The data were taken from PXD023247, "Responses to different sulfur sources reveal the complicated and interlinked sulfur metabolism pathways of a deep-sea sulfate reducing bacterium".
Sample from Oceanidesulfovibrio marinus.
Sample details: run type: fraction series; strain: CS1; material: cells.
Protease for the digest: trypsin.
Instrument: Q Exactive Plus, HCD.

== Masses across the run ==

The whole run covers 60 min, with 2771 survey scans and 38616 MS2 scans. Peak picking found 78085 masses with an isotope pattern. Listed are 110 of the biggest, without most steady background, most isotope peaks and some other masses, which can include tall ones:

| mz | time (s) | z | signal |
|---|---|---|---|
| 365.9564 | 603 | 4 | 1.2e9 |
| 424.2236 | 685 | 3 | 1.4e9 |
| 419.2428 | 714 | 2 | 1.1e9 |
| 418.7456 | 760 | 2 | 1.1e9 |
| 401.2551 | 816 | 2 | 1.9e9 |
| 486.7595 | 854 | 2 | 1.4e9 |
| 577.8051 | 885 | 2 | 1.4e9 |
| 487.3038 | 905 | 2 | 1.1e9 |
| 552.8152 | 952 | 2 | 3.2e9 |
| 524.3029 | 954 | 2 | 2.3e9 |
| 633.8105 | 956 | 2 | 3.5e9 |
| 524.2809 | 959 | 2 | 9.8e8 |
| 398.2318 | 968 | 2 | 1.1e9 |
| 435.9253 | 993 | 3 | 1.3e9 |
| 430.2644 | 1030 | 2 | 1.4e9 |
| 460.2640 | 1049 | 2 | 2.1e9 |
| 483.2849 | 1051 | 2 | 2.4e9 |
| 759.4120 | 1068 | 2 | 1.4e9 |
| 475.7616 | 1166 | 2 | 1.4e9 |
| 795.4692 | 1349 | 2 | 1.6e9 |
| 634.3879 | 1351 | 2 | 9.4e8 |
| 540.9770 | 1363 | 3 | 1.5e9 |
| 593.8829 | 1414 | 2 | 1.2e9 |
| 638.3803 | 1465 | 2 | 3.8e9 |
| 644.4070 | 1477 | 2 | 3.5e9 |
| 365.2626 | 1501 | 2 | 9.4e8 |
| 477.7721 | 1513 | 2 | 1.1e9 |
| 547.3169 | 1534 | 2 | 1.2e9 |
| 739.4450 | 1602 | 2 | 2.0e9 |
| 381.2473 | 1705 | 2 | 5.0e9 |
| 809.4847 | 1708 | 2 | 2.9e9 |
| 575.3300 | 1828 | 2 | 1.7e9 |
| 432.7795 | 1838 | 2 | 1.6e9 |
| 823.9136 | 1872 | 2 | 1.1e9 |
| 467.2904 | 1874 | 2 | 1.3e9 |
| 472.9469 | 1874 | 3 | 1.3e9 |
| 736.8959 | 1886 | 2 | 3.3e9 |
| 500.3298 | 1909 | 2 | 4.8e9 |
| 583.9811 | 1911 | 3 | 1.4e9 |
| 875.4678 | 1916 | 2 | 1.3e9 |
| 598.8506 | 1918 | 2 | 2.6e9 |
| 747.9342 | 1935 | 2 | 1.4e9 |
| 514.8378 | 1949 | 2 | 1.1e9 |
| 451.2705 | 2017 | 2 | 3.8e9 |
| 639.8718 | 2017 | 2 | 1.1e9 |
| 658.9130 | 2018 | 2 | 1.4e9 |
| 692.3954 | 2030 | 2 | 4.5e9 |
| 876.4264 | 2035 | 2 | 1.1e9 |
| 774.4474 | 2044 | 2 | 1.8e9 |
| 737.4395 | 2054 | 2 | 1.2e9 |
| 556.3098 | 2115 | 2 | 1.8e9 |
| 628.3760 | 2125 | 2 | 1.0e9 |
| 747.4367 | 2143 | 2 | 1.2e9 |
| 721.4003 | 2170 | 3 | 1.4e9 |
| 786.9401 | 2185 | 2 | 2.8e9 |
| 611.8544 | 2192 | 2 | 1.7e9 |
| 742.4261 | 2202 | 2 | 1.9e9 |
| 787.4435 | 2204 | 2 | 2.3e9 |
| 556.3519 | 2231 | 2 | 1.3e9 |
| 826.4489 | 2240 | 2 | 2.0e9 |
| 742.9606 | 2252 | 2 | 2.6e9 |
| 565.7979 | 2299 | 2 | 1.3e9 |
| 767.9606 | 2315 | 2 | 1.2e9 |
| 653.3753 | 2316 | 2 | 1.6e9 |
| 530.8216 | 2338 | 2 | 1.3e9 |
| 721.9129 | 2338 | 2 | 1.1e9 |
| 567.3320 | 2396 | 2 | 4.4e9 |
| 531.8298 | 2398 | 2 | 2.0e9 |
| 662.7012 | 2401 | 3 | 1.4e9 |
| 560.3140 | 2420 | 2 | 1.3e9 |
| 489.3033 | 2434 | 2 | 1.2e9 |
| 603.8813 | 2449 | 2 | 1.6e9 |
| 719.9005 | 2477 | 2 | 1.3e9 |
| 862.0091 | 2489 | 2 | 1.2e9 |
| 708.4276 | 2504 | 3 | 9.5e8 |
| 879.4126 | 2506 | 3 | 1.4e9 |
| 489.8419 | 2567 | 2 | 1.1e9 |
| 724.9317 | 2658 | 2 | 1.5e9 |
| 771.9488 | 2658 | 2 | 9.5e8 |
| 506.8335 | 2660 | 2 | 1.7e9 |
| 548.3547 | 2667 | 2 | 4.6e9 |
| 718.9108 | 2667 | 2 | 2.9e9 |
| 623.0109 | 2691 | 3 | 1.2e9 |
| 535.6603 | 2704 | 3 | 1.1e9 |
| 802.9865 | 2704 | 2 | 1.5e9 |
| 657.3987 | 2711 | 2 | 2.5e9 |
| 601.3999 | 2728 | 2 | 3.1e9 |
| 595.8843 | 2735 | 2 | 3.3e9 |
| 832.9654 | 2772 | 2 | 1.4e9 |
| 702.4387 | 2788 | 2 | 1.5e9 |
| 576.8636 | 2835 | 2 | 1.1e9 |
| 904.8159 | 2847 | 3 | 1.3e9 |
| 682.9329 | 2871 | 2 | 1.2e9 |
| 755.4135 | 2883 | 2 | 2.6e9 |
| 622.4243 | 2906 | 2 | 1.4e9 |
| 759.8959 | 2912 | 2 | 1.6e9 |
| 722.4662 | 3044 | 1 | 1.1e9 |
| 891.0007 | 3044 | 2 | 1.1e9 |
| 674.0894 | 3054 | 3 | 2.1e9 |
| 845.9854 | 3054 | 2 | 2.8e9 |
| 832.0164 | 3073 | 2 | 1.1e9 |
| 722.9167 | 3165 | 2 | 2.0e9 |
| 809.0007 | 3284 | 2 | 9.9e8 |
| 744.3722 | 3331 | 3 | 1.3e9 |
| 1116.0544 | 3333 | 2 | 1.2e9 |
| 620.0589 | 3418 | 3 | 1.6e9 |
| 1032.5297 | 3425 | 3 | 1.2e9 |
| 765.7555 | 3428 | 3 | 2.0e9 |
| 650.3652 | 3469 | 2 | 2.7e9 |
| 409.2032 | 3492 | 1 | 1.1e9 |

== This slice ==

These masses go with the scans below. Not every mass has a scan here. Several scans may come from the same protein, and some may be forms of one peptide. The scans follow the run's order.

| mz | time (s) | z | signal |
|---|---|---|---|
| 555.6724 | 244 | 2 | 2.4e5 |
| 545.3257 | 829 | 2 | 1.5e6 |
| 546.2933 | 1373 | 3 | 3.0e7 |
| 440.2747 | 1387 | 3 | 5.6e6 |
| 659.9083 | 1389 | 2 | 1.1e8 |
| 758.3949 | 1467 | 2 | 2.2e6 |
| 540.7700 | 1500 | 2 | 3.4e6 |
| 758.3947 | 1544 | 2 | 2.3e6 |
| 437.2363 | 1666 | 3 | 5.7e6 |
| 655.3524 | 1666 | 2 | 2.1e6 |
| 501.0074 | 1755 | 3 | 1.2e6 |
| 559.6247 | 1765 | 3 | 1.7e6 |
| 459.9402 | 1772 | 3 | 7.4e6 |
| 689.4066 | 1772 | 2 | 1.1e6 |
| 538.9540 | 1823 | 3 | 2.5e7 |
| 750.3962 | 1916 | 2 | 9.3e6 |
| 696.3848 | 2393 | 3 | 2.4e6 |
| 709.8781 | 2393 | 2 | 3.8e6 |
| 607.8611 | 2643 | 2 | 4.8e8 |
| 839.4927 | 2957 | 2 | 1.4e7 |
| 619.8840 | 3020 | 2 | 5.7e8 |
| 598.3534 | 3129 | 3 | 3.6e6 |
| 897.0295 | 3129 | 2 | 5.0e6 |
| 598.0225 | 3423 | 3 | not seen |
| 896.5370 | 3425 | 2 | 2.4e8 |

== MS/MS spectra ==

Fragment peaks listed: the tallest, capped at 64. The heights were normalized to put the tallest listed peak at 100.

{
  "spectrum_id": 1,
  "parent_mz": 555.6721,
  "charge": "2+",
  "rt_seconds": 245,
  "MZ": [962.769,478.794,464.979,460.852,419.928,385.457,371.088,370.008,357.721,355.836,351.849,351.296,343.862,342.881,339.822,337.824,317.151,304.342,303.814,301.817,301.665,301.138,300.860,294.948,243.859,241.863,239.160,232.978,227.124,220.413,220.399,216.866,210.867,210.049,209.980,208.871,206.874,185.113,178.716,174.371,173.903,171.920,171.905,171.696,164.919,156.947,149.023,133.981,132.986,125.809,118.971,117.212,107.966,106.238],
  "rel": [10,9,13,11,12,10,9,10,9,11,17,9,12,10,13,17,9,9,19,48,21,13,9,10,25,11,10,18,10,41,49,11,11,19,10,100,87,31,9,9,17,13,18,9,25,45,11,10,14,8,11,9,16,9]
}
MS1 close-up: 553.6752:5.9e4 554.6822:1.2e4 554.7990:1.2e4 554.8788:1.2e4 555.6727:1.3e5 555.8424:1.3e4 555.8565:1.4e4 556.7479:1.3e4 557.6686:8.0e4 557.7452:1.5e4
Suggested sequence: none found

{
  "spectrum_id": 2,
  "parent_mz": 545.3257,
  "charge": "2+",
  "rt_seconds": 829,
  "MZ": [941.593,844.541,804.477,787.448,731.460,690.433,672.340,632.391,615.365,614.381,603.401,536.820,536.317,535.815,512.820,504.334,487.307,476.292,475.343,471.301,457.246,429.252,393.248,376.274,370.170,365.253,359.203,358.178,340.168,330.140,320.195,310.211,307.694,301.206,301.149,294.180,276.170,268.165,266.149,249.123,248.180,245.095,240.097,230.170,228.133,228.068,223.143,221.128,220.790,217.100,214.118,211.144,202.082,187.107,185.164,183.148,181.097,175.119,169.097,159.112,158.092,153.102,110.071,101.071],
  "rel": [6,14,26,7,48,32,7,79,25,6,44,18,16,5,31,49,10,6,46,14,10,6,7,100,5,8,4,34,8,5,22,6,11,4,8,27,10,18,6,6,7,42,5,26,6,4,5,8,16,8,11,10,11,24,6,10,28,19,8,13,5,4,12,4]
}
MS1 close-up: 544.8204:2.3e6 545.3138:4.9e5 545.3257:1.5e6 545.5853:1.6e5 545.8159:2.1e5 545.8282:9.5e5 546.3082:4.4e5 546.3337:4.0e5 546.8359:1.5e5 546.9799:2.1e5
Suggested sequence: VSVNSGAVK(tmt)
Probability: 0.99
Next best: nothing close
Protein: Imidazole glycerol phosphate synthase subunit HisF (hisF, A0ABX6NIH8)
Fragment annotation: y1 (376.274), y2 (475.343), y4 (603.401), y5 (690.433), y6 (804.477), whole tag (230.170), b2 (187.107), precursor-H2O^2+i (536.820), b3-H2O (268.165), precursor-H2O^2 (536.317), a2 (159.112), int. SVN (301.149), b2-H2O (169.097), y6-NH3 (787.448), int. GAV (228.133), int. NSGA (330.140)

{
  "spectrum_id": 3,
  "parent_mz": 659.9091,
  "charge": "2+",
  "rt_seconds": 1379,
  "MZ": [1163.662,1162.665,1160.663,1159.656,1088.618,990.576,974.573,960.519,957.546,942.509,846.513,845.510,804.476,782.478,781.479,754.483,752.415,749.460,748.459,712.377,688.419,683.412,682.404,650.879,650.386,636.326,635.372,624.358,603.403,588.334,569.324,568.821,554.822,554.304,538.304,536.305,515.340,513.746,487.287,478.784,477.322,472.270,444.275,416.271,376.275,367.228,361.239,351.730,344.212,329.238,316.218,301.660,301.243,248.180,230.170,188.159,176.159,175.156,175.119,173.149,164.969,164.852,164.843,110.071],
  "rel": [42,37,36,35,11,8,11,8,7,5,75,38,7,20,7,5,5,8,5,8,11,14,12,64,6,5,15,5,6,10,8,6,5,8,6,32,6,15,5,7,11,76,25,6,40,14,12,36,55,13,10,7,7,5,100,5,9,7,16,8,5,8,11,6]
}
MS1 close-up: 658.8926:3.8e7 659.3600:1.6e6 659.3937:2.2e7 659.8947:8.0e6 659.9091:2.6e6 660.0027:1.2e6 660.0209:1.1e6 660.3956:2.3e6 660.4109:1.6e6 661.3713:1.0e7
Relative to scan 2, the neutral mass is about 229.17 Da heavier. Recurring here: scan 2's y1, y4 and y6. Shifted by that mass: that scan's b2 to 416.271.
Suggested sequence: (tmt)-VSVNSGAVK(tmt)
Probability: 0.90
Next best: nothing close
Protein: Imidazole glycerol phosphate synthase subunit HisF (hisF, A0ABX6NIH8)
Fragment annotation: whole tag (230.170), y1 (376.275), b1 (329.238), y8 (990.576), a1 (301.243), y6 (804.476), y4 (603.403), b2 (416.271), b3 (515.340)
Likely also present: (tmt)-NQPLVC(cam)K(tmt), charge 2, m/z 658.89; its peaks: b2 (472.270), y2 (536.305), b3 (569.324), y3 (635.372), b4 (682.404), y4 (748.459), b5 (781.479), y5 (845.510)

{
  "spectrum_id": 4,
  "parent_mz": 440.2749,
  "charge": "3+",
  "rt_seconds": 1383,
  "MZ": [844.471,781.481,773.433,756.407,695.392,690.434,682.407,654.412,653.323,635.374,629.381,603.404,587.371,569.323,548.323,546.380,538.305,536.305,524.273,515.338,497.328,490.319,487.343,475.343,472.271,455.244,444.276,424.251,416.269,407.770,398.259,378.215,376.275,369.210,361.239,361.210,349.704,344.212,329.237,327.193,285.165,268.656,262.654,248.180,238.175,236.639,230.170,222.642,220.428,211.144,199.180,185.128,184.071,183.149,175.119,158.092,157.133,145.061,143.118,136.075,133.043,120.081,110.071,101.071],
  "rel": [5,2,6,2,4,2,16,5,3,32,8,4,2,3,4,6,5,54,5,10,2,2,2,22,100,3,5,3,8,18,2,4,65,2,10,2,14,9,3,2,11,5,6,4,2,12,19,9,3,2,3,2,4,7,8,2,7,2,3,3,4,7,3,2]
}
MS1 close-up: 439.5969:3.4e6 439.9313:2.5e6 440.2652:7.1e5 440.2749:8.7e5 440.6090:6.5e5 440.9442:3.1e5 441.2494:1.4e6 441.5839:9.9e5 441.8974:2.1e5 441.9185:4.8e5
The same neutral mass as scan 3, in a different charge state and at about the same time. The peaks in common include scan 3's b1, b2, b3, y1 and y4.
Suggested sequence: (tmt)-VSVNSGAVK(tmt)
Probability: 0.99
Next best: nothing close
Protein: Imidazole glycerol phosphate synthase subunit HisF (hisF, A0ABX6NIH8)
Fragment annotation: y1 (376.275), y2 (475.343), whole tag (230.170), b3 (515.338), b2 (416.269), b4 (629.381), y3 (546.380), b6 (773.433), b7 (844.471), y4 (603.404), b1 (329.237), y2^2 (238.175), b6-NH3 (756.407), b2-H2O (398.259), b3-H2O (497.328), a3 (487.343), y5 (690.434)
Likely also present: (tmt)-NQPLVC(cam)K(tmt), charge 3, m/z 439.60; its peaks: b2 (472.271), y2 (536.305), b3 (569.323), y3 (635.374), b4 (682.407), b5 (781.481)

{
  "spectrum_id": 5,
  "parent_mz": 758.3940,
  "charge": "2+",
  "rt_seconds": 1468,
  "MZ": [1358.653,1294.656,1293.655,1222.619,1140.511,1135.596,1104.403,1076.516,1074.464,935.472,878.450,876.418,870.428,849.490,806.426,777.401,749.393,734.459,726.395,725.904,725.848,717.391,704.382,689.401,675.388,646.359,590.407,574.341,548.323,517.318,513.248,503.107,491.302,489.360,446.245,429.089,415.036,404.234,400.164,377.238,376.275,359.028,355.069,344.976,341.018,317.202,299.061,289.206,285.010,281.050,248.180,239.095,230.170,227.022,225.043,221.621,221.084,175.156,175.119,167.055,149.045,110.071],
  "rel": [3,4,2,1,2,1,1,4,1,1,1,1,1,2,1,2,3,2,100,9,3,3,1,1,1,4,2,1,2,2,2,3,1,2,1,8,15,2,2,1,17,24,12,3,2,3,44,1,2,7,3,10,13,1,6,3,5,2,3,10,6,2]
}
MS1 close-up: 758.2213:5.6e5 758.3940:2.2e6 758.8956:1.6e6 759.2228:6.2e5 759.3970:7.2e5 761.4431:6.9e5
Suggested sequence: (tmt)-SSLEMTM(ox)DK(tmt)
Probability: 0.90
Next best: nothing close
Protein: Uncharacterized protein (E8L03_18490, A0ABX6NJM2)
Fragment annotation: precursor-CH4SO^2 (726.395), y1 (376.275), whole tag (230.170), b4 (646.359), b8-CH4SO (1076.516), b1 (317.202), precursor-H2O^2 (749.393), b8 (1140.511), b2 (404.234), b3 (517.318), b5 (777.401), y2 (491.302), y4-CH4SO (675.388), y5 (870.428), y5-CH4SO (806.426), a1 (289.206), b6 (878.450), y6-CH4SO (935.472), y3-CH4SO (574.341)

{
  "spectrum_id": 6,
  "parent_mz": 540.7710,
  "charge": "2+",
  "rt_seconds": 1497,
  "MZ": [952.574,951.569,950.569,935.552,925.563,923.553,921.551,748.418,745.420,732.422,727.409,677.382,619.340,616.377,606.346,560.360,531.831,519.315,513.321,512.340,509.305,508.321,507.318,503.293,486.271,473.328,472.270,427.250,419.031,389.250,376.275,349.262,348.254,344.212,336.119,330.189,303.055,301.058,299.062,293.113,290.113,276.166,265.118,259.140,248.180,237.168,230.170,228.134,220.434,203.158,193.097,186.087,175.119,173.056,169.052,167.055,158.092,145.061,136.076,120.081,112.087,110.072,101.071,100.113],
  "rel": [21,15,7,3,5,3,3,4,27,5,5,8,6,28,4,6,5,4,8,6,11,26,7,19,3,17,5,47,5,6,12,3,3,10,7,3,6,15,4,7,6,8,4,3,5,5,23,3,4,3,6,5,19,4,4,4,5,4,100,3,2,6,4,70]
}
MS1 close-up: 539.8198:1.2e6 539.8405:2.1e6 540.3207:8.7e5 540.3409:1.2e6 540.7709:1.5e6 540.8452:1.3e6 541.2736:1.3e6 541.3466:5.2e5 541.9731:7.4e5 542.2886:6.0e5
Suggested sequence: DGYELNLTR
Probability: 0.99
Next best: nothing close
Protein: Imidazole glycerol phosphate synthase subunit HisF (hisF, A0ABX6NIH8)
Fragment annotation: Imm-Y (136.076), y5 (616.377), y6 (745.420), y4 (503.293), y1 (175.119), y2 (276.166), b3 (336.119), y3 (389.250), y6-H2O (727.409), y1-NH3 (158.092), b2 (173.056), a2 (145.061), y4-NH3 (486.271), y2-NH3 (259.140), Imm-R-NH3 (112.087)

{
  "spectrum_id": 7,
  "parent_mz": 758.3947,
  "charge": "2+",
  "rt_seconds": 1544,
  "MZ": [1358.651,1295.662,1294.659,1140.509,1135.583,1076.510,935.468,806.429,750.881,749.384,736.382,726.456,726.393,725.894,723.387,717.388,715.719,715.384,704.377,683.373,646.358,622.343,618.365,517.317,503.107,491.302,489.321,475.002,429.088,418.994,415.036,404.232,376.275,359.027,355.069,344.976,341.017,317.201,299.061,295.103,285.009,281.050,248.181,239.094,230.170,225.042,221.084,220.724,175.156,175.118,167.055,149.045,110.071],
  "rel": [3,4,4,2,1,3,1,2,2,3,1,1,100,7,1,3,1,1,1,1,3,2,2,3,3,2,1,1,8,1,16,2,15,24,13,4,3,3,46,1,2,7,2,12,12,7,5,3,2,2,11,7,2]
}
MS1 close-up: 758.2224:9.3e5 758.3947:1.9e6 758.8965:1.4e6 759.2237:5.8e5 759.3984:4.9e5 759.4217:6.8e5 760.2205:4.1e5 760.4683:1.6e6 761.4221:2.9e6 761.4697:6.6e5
The same precursor as scan 5. A modification may sit on another residue here, which would move the fragments between the two sites. The peaks in common include that scan's b1, b2, b3, b4, b8, y1 and y2.
Suggested sequence: (tmt)-SSLEM(ox)TMDK(tmt)
Probability: 0.90
Next best: nothing close
Protein: Uncharacterized protein (E8L03_18490, A0ABX6NJM2)
Fragment annotation: precursor-CH4SO^2 (726.393), y1 (376.275), whole tag (230.170), b4 (646.358), b8-CH4SO (1076.510), b3 (517.317), b1 (317.201), precursor-H2O^2 (749.384), y3 (622.343), b2 (404.232), a4 (618.365), b8 (1140.509), y2 (491.302), y5-CH4SO (806.429), y6-CH4SO (935.468), y4 (723.387), a3 (489.321), y8-CH4SO (1135.583)

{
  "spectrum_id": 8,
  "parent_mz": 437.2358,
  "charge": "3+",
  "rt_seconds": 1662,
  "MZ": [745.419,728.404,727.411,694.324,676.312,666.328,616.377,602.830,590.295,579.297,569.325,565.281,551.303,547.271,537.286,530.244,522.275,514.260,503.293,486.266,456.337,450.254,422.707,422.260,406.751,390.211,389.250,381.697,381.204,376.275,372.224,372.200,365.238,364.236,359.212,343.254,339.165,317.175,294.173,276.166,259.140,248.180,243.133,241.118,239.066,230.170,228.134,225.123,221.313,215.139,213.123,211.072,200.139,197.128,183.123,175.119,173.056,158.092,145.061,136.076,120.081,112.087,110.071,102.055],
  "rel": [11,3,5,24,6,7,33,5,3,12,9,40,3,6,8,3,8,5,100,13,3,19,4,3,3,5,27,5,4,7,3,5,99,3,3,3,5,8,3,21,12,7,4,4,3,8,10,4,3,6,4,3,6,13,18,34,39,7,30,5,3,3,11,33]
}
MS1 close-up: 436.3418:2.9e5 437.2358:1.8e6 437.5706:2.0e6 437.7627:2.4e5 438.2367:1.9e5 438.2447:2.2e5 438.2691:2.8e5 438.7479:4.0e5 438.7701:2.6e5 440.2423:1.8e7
Relative to scan 6, this peptide measures about 229.16 Da heavier. Recurring here: scan 6's y1, y2, y3, y4, y5 and y6. Moved by the same mass: scan 6's b3 to 565.281.
Suggested sequence: (tmt)-DGYELNLTR
Probability: 0.99
Next best: nothing close
Protein: Imidazole glycerol phosphate synthase subunit HisF (hisF, A0ABX6NIH8)
Fragment annotation: y4 (503.293), b3 (565.281), y1 (175.119), Imm-E (102.055), y5 (616.377), y3 (389.250), b4 (694.324), y2 (276.166), int. LT-H2O (197.128), y4-NH3 (486.266), y2-NH3 (259.140), y6 (745.419), int. LN (228.134), whole tag (230.170), a3 (537.286), y1-NH3 (158.092), a4 (666.328), b3-H2O (547.271), int. LN-CO (200.139), b4-H2O (676.312), int. LT (215.139), Imm-Y (136.076), y6-H2O (727.411), int. EL-H2O (225.123), int. EL (243.133), Imm-R-NH3 (112.087), y3-NH3 (372.224)

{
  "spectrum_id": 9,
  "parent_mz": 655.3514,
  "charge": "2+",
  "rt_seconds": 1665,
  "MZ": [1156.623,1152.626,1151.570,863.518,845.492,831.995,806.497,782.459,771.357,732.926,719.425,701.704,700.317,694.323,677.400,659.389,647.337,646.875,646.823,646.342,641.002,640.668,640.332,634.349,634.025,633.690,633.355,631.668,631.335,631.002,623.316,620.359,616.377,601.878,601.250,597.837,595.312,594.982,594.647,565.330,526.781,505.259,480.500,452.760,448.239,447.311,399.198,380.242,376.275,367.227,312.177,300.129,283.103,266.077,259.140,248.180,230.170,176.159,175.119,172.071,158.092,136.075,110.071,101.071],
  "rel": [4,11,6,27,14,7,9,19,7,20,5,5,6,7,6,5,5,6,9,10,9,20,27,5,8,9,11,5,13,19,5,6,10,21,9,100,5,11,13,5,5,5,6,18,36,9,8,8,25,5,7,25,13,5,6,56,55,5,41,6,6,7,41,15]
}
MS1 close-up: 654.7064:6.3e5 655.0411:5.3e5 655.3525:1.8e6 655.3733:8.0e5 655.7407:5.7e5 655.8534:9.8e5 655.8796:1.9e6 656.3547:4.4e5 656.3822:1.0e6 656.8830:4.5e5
Same neutral mass as scan 8, in a different charge state and at about the same time. Shared peaks include that scan's b4, y1 and y5.
Suggested sequence: (tmt)-DGYELNLTR
Probability: 0.90
Next best: nothing close
Protein: Imidazole glycerol phosphate synthase subunit HisF (hisF, A0ABX6NIH8)
Fragment annotation: whole tag (230.170), y1 (175.119), y5 (616.377), precursor-H2O^2 (646.342), b4 (694.323), Imm-Y (136.075), y2-NH3 (259.140), y1-NH3 (158.092)

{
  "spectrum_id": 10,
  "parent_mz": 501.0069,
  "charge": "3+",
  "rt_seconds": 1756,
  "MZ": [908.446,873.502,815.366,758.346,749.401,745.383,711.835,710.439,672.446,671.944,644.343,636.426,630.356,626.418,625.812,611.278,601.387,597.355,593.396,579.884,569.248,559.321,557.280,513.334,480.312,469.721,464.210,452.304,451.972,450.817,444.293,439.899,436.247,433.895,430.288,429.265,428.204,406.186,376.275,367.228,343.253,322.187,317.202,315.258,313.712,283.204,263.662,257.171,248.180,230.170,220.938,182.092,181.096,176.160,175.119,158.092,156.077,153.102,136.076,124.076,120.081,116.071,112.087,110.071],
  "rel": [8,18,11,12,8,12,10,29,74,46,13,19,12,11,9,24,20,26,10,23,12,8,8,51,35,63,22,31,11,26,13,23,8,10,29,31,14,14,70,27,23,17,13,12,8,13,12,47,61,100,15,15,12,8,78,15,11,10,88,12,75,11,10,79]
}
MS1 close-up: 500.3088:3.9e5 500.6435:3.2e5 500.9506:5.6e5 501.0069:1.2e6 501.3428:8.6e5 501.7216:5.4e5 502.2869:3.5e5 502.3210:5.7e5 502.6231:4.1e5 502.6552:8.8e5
Suggested sequence: (tmt)-ISLK(tmt)PQK(tmt)
Probability: 0.35
Next best: none of these (0.65)
Protein: Efflux RND transporter permease subunit (E8L03_18560, A0ABX6NKQ5), if the peptide is right
Fragment annotation: whole tag (230.170), y1 (376.275), b2 (430.288), b4^2 (450.817), y6^2 (579.884), b1 (343.253), y3 (601.387), a1 (315.258)

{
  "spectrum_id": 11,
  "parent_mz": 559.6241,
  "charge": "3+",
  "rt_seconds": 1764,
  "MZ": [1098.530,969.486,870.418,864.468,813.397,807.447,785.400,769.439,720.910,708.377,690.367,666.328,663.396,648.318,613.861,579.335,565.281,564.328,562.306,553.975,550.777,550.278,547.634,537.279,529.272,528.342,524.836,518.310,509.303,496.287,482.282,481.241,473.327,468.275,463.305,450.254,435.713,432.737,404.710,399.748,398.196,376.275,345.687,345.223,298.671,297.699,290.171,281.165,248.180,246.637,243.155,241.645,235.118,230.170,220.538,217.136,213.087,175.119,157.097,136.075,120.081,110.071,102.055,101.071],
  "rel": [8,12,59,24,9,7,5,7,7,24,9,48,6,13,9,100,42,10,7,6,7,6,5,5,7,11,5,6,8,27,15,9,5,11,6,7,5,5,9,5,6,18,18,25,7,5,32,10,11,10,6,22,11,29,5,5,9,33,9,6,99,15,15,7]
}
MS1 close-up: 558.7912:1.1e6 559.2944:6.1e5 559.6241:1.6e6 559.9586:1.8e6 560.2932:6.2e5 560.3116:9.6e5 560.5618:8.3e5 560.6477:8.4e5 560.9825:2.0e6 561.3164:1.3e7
Suggested sequence: (tmt)-GYDTFGVEPHGLR
Probability: 0.99
Next best: nothing close
Protein: DUF4350 domain-containing protein (E8L03_00245, A0ABX6NCA4)
Fragment annotation: y5 (579.335), Imm-F (120.081), b6 (870.418), b4 (666.328), b3 (565.281), y1 (175.119), y5^2 (290.171), whole tag (230.170), y3 (345.223), y6 (708.377), y8 (864.468), y4^2 (241.645), y6-H2O^2 (345.687), Imm-H (110.071), Imm-E (102.055), y4 (482.282), b4-H2O (648.318), b7 (969.486), int. PH (235.118), y6-H2O (690.367), b5 (813.397), int. GV (157.097), b8 (1098.530), y5-NH3 (562.306), y7 (807.447), b2 (450.254), Imm-Y (136.075), a5 (785.400), y8^2 (432.737)

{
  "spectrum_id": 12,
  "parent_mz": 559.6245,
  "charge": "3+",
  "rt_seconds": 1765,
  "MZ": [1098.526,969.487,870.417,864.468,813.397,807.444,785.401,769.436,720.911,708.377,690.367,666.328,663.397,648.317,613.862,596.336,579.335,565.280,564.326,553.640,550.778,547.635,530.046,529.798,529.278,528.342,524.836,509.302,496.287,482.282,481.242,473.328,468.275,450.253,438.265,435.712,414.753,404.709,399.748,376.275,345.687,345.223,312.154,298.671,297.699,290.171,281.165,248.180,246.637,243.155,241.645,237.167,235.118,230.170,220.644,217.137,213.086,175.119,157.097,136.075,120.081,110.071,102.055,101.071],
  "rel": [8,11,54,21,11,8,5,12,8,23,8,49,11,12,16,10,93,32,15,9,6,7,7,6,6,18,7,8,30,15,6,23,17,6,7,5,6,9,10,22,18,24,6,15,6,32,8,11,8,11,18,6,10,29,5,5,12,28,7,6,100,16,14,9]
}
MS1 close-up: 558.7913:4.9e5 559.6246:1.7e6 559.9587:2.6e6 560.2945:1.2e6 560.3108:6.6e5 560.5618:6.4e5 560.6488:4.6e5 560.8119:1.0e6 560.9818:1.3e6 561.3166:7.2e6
The same precursor as scan 11 and at about the same time. Recurring here: scan 11's y3, y4, y4^2, y5, y5^2, y6, y7 and y8.
Suggested sequence: (tmt)-GYDTFGVEPHGLR
Probability: 0.99
Next best: nothing close
Protein: DUF4350 domain-containing protein (E8L03_00245, A0ABX6NCA4)
Fragment annotation: Imm-F (120.081), y5 (579.335), b6 (870.417), b4 (666.328), y5^2 (290.171), b3 (565.280), whole tag (230.170), y1 (175.119), y3 (345.223), y6 (708.377), y8 (864.468), y4^2 (241.645), y6-H2O^2 (345.687), Imm-H (110.071), y4 (482.282), Imm-E (102.055), b4-H2O (648.317), b7 (969.487), b5 (813.397), int. PH (235.118), y6-H2O (690.367), y7 (807.444), b8 (1098.526), int. GV (157.097), b2 (450.253), Imm-Y (136.075), a5 (785.401)

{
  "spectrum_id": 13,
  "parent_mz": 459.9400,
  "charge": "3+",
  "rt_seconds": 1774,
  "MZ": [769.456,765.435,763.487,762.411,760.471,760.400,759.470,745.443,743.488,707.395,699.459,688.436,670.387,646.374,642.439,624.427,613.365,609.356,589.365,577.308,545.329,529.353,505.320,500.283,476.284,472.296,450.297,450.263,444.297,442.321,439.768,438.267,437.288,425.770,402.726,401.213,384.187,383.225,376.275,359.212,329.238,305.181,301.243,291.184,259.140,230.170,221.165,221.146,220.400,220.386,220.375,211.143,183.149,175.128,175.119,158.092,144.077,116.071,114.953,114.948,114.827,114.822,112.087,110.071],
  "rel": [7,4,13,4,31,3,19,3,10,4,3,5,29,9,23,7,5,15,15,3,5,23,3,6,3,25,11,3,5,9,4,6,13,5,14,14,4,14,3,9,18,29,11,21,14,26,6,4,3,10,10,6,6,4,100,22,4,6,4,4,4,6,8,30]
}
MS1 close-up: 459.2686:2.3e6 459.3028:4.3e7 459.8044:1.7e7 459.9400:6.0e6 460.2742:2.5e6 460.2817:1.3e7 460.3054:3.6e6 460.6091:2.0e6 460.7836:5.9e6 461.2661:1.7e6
Suggested sequence: (tmt)-EIHVGLVPER
Probability: 0.99
Next best: nothing close
Protein: Efflux RND transporter permease subunit (E8L03_18560, A0ABX6NKQ5)
Fragment annotation: y1 (175.119), Imm-H (110.071), y6 (670.387), b3^2 (305.181), whole tag (230.170), b2 (472.296), y1-NH3 (158.092), b3 (609.356), b5^2 (383.225), y3 (401.213), b1 (359.212), Imm-R-NH3 (112.087), y7 (769.456), y4 (500.283), y5 (613.365), a2 (444.297), b6^2 (439.768), y3-NH3 (384.187)

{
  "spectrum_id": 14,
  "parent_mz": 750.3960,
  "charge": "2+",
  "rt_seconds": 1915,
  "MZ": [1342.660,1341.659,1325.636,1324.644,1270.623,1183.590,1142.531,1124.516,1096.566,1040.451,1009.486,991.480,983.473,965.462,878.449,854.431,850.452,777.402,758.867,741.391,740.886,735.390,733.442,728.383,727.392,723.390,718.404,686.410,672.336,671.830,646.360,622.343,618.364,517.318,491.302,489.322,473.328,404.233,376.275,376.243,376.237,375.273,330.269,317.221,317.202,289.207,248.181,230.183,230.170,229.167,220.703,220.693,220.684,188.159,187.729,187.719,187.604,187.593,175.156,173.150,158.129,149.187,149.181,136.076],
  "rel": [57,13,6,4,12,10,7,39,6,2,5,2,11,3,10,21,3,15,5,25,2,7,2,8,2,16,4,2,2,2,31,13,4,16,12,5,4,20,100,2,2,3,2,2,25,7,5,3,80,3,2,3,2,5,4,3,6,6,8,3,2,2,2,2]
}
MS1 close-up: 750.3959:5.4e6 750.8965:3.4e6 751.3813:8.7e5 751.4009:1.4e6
Compared with scan 5, the neutral mass is about 16.00 Da lighter. The peaks in common include scan 5's b1, b2, b3, b4, b5, b6, y1 and y2. Shifted by that mass: scan 5's b8 to 1124.516, y5 to 854.431.
Suggested sequence: (tmt)-SSLEMTMDK(tmt)
Probability: 0.99
Next best: nothing close
Protein: Uncharacterized protein (E8L03_18490, A0ABX6NJM2)
Fragment annotation: y1 (376.275), whole tag (230.170), b8 (1124.516), b4 (646.360), precursor-H2O^2 (741.391), b1 (317.202), y5 (854.431), b2 (404.233), y4 (723.390), b3 (517.318), b5 (777.402), y3 (622.343), y2 (491.302), y6 (983.473), y8 (1183.590), b6 (878.449), a1 (289.207), y7 (1096.566), b7 (1009.486), a3 (489.322), a4 (618.364), y6-H2O (965.462), a6 (850.452), a2 (376.237), b7-H2O (991.480)

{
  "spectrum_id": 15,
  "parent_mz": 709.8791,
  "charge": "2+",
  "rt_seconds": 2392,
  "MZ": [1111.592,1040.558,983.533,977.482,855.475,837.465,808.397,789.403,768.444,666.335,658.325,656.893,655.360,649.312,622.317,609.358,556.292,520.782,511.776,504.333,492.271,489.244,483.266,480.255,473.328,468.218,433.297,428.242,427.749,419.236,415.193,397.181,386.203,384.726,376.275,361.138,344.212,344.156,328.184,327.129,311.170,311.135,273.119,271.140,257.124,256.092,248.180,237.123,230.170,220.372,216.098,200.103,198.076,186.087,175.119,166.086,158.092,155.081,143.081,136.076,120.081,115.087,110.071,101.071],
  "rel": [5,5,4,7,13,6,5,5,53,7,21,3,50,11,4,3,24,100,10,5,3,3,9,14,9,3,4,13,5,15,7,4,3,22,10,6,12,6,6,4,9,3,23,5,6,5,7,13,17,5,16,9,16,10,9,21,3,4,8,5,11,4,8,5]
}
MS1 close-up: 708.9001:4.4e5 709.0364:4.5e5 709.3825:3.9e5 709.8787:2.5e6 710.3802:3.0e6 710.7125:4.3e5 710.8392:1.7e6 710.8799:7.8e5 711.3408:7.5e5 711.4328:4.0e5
Suggested sequence: (tmt)-NPDVISQGAAAF
Probability: 0.99
Next best: nothing close
Protein: Imidazole glycerol phosphate synthase subunit HisF (hisF, A0ABX6NIH8)
Fragment annotation: b5 (768.444), b4 (655.360), b3 (556.292), int. SQG (273.119), y1 (166.086), whole tag (230.170), b6 (855.475), y2 (237.123), b1 (344.212), Imm-F (120.081), int. GAA (200.103), b6-H2O (837.465), int. SQGA (344.156), int. QGA (257.124), int. DVI (328.184), Imm-Q (101.071), b9 (1111.592), b8 (1040.558), int. GAAA (271.140), b7 (983.533), int. ISQG (386.203)

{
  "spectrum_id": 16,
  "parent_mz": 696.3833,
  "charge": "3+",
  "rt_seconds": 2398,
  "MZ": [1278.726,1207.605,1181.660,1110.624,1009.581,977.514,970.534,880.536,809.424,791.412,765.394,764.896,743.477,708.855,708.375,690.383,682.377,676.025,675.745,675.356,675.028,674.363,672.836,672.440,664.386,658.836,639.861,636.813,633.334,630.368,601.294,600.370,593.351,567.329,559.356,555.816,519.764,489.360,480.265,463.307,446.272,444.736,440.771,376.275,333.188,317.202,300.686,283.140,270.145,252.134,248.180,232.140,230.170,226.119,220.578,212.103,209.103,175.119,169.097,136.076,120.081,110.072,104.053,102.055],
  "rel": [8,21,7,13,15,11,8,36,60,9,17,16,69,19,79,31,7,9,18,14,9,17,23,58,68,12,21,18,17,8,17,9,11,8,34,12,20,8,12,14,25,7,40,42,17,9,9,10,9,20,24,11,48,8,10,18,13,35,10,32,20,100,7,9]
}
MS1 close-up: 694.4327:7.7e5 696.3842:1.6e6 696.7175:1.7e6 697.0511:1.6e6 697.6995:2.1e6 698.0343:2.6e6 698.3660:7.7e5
Suggested sequence: (tmt)-SYLDTPATEHALLLTGR
Probability: 0.99
Next best: nothing close
Protein: KAP NTPase domain-containing protein (E8L03_04875, A0ABX6NCH2)
Fragment annotation: Imm-H (110.072), b4 (708.375), y7 (743.477), b5 (809.424), y6 (672.440), whole tag (230.170), y8^2 (440.771), y8 (880.536), y1 (175.119), y5 (559.356), Imm-Y (136.076), y13^2 (690.383), y4 (446.272), b10^2 (672.836), y12^2 (639.861), b9 (1207.605), int. TPA-H2O (252.134), y3 (333.188), b12^2+i (765.394), b12^2 (764.896), y9 (1009.581), y10 (1110.624), int. HA (209.103), y10^2 (555.816), b2 (480.265), b3 (593.351), y2 (232.140), b7 (977.514), int. PA (169.097), Imm-E (102.055), b5-H2O (791.412), b1 (317.202), int. TPA (270.145), y12 (1278.726), y11 (1181.660)

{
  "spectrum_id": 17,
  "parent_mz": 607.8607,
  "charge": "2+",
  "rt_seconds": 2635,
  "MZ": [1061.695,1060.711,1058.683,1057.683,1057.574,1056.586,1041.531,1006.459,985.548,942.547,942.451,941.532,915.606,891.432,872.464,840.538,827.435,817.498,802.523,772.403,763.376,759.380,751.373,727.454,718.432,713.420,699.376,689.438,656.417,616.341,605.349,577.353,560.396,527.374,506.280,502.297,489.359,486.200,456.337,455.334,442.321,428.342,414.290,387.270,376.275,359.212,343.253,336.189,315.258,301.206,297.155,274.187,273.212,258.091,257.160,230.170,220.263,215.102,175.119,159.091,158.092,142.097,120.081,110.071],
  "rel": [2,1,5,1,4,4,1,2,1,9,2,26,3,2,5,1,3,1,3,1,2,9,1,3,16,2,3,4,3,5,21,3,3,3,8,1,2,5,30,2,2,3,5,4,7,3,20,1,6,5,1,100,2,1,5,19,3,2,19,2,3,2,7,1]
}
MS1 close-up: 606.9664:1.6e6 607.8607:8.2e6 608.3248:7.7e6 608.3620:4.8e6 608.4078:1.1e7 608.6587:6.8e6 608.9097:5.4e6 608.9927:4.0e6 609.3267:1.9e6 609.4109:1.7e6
Suggested sequence: (tmt)-IIPC(cam)LDVR
Probability: 0.98
Next best: nothing close
Protein: Imidazole glycerol phosphate synthase subunit HisF (hisF, A0ABX6NIH8)
Fragment annotation: y2 (274.187), b2 (456.337), b6 (941.532), b1 (343.253), whole tag (230.170), y1 (175.119), y6 (759.380), a1 (315.258), y7 (872.464), int. PC(cam)LD (486.200), y2-NH3 (257.160), y1-NH3 (158.092), a2 (428.342), b4 (713.420), int. DV (215.102), int. PC(cam) (258.091), y4 (502.297)

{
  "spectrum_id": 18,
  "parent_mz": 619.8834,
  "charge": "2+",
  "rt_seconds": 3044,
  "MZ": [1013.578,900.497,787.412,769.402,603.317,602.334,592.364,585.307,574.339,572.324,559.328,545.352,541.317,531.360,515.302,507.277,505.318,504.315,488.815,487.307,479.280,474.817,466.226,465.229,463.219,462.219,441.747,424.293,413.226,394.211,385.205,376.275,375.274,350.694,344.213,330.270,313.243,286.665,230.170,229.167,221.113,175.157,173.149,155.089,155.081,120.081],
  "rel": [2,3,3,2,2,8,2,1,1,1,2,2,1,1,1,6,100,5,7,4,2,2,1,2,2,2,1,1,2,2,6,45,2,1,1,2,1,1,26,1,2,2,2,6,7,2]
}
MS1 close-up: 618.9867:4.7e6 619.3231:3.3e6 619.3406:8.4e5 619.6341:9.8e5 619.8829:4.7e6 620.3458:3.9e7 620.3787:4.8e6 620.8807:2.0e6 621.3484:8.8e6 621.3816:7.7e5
Suggested sequence: no peptide assigned

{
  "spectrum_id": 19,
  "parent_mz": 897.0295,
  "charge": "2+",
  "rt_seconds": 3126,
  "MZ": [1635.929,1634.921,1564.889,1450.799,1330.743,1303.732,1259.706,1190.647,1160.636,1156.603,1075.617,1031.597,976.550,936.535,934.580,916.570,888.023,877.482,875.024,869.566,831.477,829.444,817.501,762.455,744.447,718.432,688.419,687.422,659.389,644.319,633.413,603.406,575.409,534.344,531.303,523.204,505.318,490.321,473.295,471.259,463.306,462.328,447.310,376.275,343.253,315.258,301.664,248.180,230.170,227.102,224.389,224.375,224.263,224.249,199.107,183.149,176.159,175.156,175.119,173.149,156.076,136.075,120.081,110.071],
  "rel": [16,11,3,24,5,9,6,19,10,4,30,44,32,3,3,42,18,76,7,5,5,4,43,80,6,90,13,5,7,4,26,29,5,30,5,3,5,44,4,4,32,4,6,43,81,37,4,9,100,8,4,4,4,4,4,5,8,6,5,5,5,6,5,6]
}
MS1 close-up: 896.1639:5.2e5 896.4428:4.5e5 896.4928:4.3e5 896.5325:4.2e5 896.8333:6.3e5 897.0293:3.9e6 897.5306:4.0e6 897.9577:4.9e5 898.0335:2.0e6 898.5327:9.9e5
Suggested sequence: (tmt)-IFLDVVN(deam)EVASK(tmt)
Probability: 0.99
Next best: nothing close
Protein: Imidazole glycerol phosphate synthase subunit HisF (hisF, A0ABX6NIH8)
Fragment annotation: whole tag (230.170), b4 (718.432), b1 (343.253), y5 (762.455), y6 (877.482), b7 (1031.597), b2 (490.321), b5 (817.501), y1 (376.275), b6 (916.570), a1 (315.258), y7 (976.550), y2 (463.306), y8 (1075.617), y3 (534.344), b3 (603.406), y4 (633.413), y11 (1450.799), y9 (1190.647), precursor-H2O^2 (888.023), b8 (1160.636), y10 (1303.732), b9 (1259.706), y5-H2O (744.447), Imm-F (120.081), a3 (575.409), b10 (1330.743), a2 (462.328)

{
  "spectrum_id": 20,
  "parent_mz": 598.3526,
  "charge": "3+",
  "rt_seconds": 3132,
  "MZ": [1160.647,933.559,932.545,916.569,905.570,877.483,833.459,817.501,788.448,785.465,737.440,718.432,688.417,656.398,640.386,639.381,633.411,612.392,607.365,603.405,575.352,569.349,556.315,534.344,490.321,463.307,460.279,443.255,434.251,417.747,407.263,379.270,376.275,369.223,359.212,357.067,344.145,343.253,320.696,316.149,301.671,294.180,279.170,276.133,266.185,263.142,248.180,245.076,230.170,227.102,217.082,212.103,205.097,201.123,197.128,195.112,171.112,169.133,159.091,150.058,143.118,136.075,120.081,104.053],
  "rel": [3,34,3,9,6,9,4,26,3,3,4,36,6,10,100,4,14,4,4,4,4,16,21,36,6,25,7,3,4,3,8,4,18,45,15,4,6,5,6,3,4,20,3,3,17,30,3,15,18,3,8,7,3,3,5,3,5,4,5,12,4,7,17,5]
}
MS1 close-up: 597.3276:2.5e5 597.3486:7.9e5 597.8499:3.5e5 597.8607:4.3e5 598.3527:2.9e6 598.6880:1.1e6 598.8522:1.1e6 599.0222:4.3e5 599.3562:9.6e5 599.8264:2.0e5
The same neutral mass as scan 19, at another charge and at about the same time. Shared peaks include that scan's b5, b6, b8, y1, y2, y3, y4 and y6.
Suggested sequence: (tmt)-IFLDVVN(deam)EVASK(tmt)
Probability: 0.95
Next best: nothing close
Protein: Imidazole glycerol phosphate synthase subunit HisF (hisF, A0ABX6NIH8)
Fragment annotation: b4 (718.432), y3 (534.344), b5 (817.501), y2 (463.307), whole tag (230.170), y1 (376.275), Imm-F (120.081), y4 (633.411), b6 (916.569), y6 (877.483), b2 (490.321), int. VN(deam)E (344.145), b1 (343.253), b3 (603.405), b8 (1160.647)

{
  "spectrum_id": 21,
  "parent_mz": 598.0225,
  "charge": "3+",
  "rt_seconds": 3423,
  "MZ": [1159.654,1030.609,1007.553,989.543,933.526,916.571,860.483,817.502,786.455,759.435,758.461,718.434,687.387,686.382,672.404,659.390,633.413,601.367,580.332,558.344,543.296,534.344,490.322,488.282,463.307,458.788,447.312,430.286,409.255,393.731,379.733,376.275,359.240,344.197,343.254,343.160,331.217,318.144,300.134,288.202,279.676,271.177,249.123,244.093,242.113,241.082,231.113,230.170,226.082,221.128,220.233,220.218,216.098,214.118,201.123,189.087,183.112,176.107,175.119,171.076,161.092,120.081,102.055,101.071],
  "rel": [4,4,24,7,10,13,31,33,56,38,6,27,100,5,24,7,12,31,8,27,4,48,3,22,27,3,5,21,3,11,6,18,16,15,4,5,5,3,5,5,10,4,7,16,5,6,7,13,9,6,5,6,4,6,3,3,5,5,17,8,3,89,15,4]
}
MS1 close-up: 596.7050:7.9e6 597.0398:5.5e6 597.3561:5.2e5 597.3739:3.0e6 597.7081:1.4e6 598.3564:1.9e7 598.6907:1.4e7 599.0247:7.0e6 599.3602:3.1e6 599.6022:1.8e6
Relative to scan 20, this peptide measures about 0.99 Da lighter. The peaks in common include that scan's b2, b4, b5, b6, y1, y2, y3 and y4. Shifted by that mass: that scan's b8 to 1159.654.
Suggested sequence: (tmt)-IFLDVVNEVASK(tmt)
Probability: 0.90
Next best: nothing close
Protein: Imidazole glycerol phosphate synthase subunit HisF (hisF, A0ABX6NIH8)
Fragment annotation: Imm-F (120.081), y3 (534.344), b5 (817.502), y2 (463.307), b4 (718.434), y7^2 (488.282), y1 (376.275), Imm-E (102.055), whole tag (230.170), b6 (916.571), y4 (633.413), int. VNE (343.160), b1 (343.254), b7 (1030.609), b8 (1159.654), b2 (490.322)

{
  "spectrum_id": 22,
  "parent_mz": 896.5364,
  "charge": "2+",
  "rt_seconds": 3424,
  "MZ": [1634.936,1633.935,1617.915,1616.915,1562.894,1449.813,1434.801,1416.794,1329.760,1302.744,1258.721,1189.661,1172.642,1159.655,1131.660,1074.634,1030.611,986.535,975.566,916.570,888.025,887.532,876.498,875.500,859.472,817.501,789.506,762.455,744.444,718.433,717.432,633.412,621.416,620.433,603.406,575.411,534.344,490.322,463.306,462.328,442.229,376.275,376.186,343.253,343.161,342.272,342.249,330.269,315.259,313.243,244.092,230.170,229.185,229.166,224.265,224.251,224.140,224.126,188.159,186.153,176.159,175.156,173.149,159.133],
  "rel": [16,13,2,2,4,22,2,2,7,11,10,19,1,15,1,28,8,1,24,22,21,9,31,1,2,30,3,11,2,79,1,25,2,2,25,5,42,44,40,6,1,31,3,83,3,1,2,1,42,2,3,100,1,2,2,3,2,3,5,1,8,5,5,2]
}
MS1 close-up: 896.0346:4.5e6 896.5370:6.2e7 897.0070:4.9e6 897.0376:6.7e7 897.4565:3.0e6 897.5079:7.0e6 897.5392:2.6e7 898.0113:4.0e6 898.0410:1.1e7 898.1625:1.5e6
Same neutral mass as scan 21, at another charge and at about the same time. Shared peaks include scan 21's b5, b6, b7, b8, y1, y2, y3 and y4.
Suggested sequence: (tmt)-IFLDVVNEVASK(tmt)
Probability: 0.99
Next best: nothing close
Protein: Imidazole glycerol phosphate synthase subunit HisF (hisF, A0ABX6NIH8)
Fragment annotation: whole tag (230.170), b1 (343.253), b4 (718.433), b2 (490.322), y3 (534.344), a1 (315.259), y2 (463.306), y6 (876.498), y1 (376.275), b5 (817.501), y8 (1074.634), b3 (603.406), y4 (633.412), y7 (975.566), y11 (1449.813), b6 (916.570), precursor-NH3^2 (888.025), y9 (1189.661), b8 (1159.655), y5 (762.455), y10 (1302.744), b9 (1258.721), precursor-H2O^2 (887.532), b7 (1030.611), b10 (1329.760), a2 (462.328), a3 (575.411), int. FLD (376.186), a5 (789.506), int. VNE (343.161), int. NE (244.092), y6-NH3 (859.472), b11 (1416.794), y5-H2O (744.444), int. VVNE (442.229), a8 (1131.660), y9-NH3 (1172.642)

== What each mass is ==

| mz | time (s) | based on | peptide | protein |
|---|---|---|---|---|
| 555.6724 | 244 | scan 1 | unknown | - |
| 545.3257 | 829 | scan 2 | VSVNSGAVK(tmt) | hisF |
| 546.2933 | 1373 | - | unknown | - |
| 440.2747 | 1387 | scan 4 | (tmt)-VSVNSGAVK(tmt) | hisF |
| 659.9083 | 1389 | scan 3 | (tmt)-VSVNSGAVK(tmt) | hisF |
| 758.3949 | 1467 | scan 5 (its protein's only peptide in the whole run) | (tmt)-SSLEMTM(ox)DK(tmt) | Uncharacterized protein (A0ABX6NJM2) (rests on one peptide) |
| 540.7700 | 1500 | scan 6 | DGYELNLTR | hisF |
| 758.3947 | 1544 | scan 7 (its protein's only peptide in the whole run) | (tmt)-SSLEM(ox)TMDK(tmt) | Uncharacterized protein (A0ABX6NJM2) (rests on one peptide) |
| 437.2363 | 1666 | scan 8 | (tmt)-DGYELNLTR | hisF |
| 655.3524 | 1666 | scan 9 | (tmt)-DGYELNLTR | hisF |
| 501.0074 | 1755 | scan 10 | (tmt)-ISLK(tmt)PQK(tmt) (only a guess) | Efflux RND transporter permease subunit (A0ABX6NKQ5), if the peptide is right |
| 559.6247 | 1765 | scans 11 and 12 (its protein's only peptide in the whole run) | (tmt)-GYDTFGVEPHGLR | DUF4350 domain-containing protein (A0ABX6NCA4) (rests on one peptide) |
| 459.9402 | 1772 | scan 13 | (tmt)-EIHVGLVPER | Efflux RND transporter permease subunit (A0ABX6NKQ5) |
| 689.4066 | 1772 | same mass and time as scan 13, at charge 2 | (tmt)-EIHVGLVPER | Efflux RND transporter permease subunit (A0ABX6NKQ5) |
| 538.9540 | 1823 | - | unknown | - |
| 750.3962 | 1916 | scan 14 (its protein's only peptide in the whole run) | (tmt)-SSLEMTMDK(tmt) | Uncharacterized protein (A0ABX6NJM2) (rests on one peptide) |
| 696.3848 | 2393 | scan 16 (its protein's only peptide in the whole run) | (tmt)-SYLDTPATEHALLLTGR | KAP NTPase domain-containing protein (A0ABX6NCH2) (rests on one peptide) |
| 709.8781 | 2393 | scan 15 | (tmt)-NPDVISQGAAAF | hisF |
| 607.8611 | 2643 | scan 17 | (tmt)-IIPC(cam)LDVR | hisF |
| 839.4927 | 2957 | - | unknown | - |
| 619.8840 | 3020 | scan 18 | unknown | - |
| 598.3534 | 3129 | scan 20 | (tmt)-IFLDVVN(deam)EVASK(tmt) | hisF |
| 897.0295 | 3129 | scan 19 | (tmt)-IFLDVVN(deam)EVASK(tmt) | hisF |
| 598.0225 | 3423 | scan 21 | (tmt)-IFLDVVNEVASK(tmt) | hisF |
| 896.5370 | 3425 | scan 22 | (tmt)-IFLDVVNEVASK(tmt) | hisF |

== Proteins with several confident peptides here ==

- Scans 2, 3, 4, 6, 8, 9, 15, 17, 19, 20, 21 and 22: 5 peptides of Imidazole glycerol phosphate synthase subunit HisF (hisF, A0ABX6NIH8). These scans cover residues 6-13, 61-72, 100-120 and 186-194 of its 259 residues.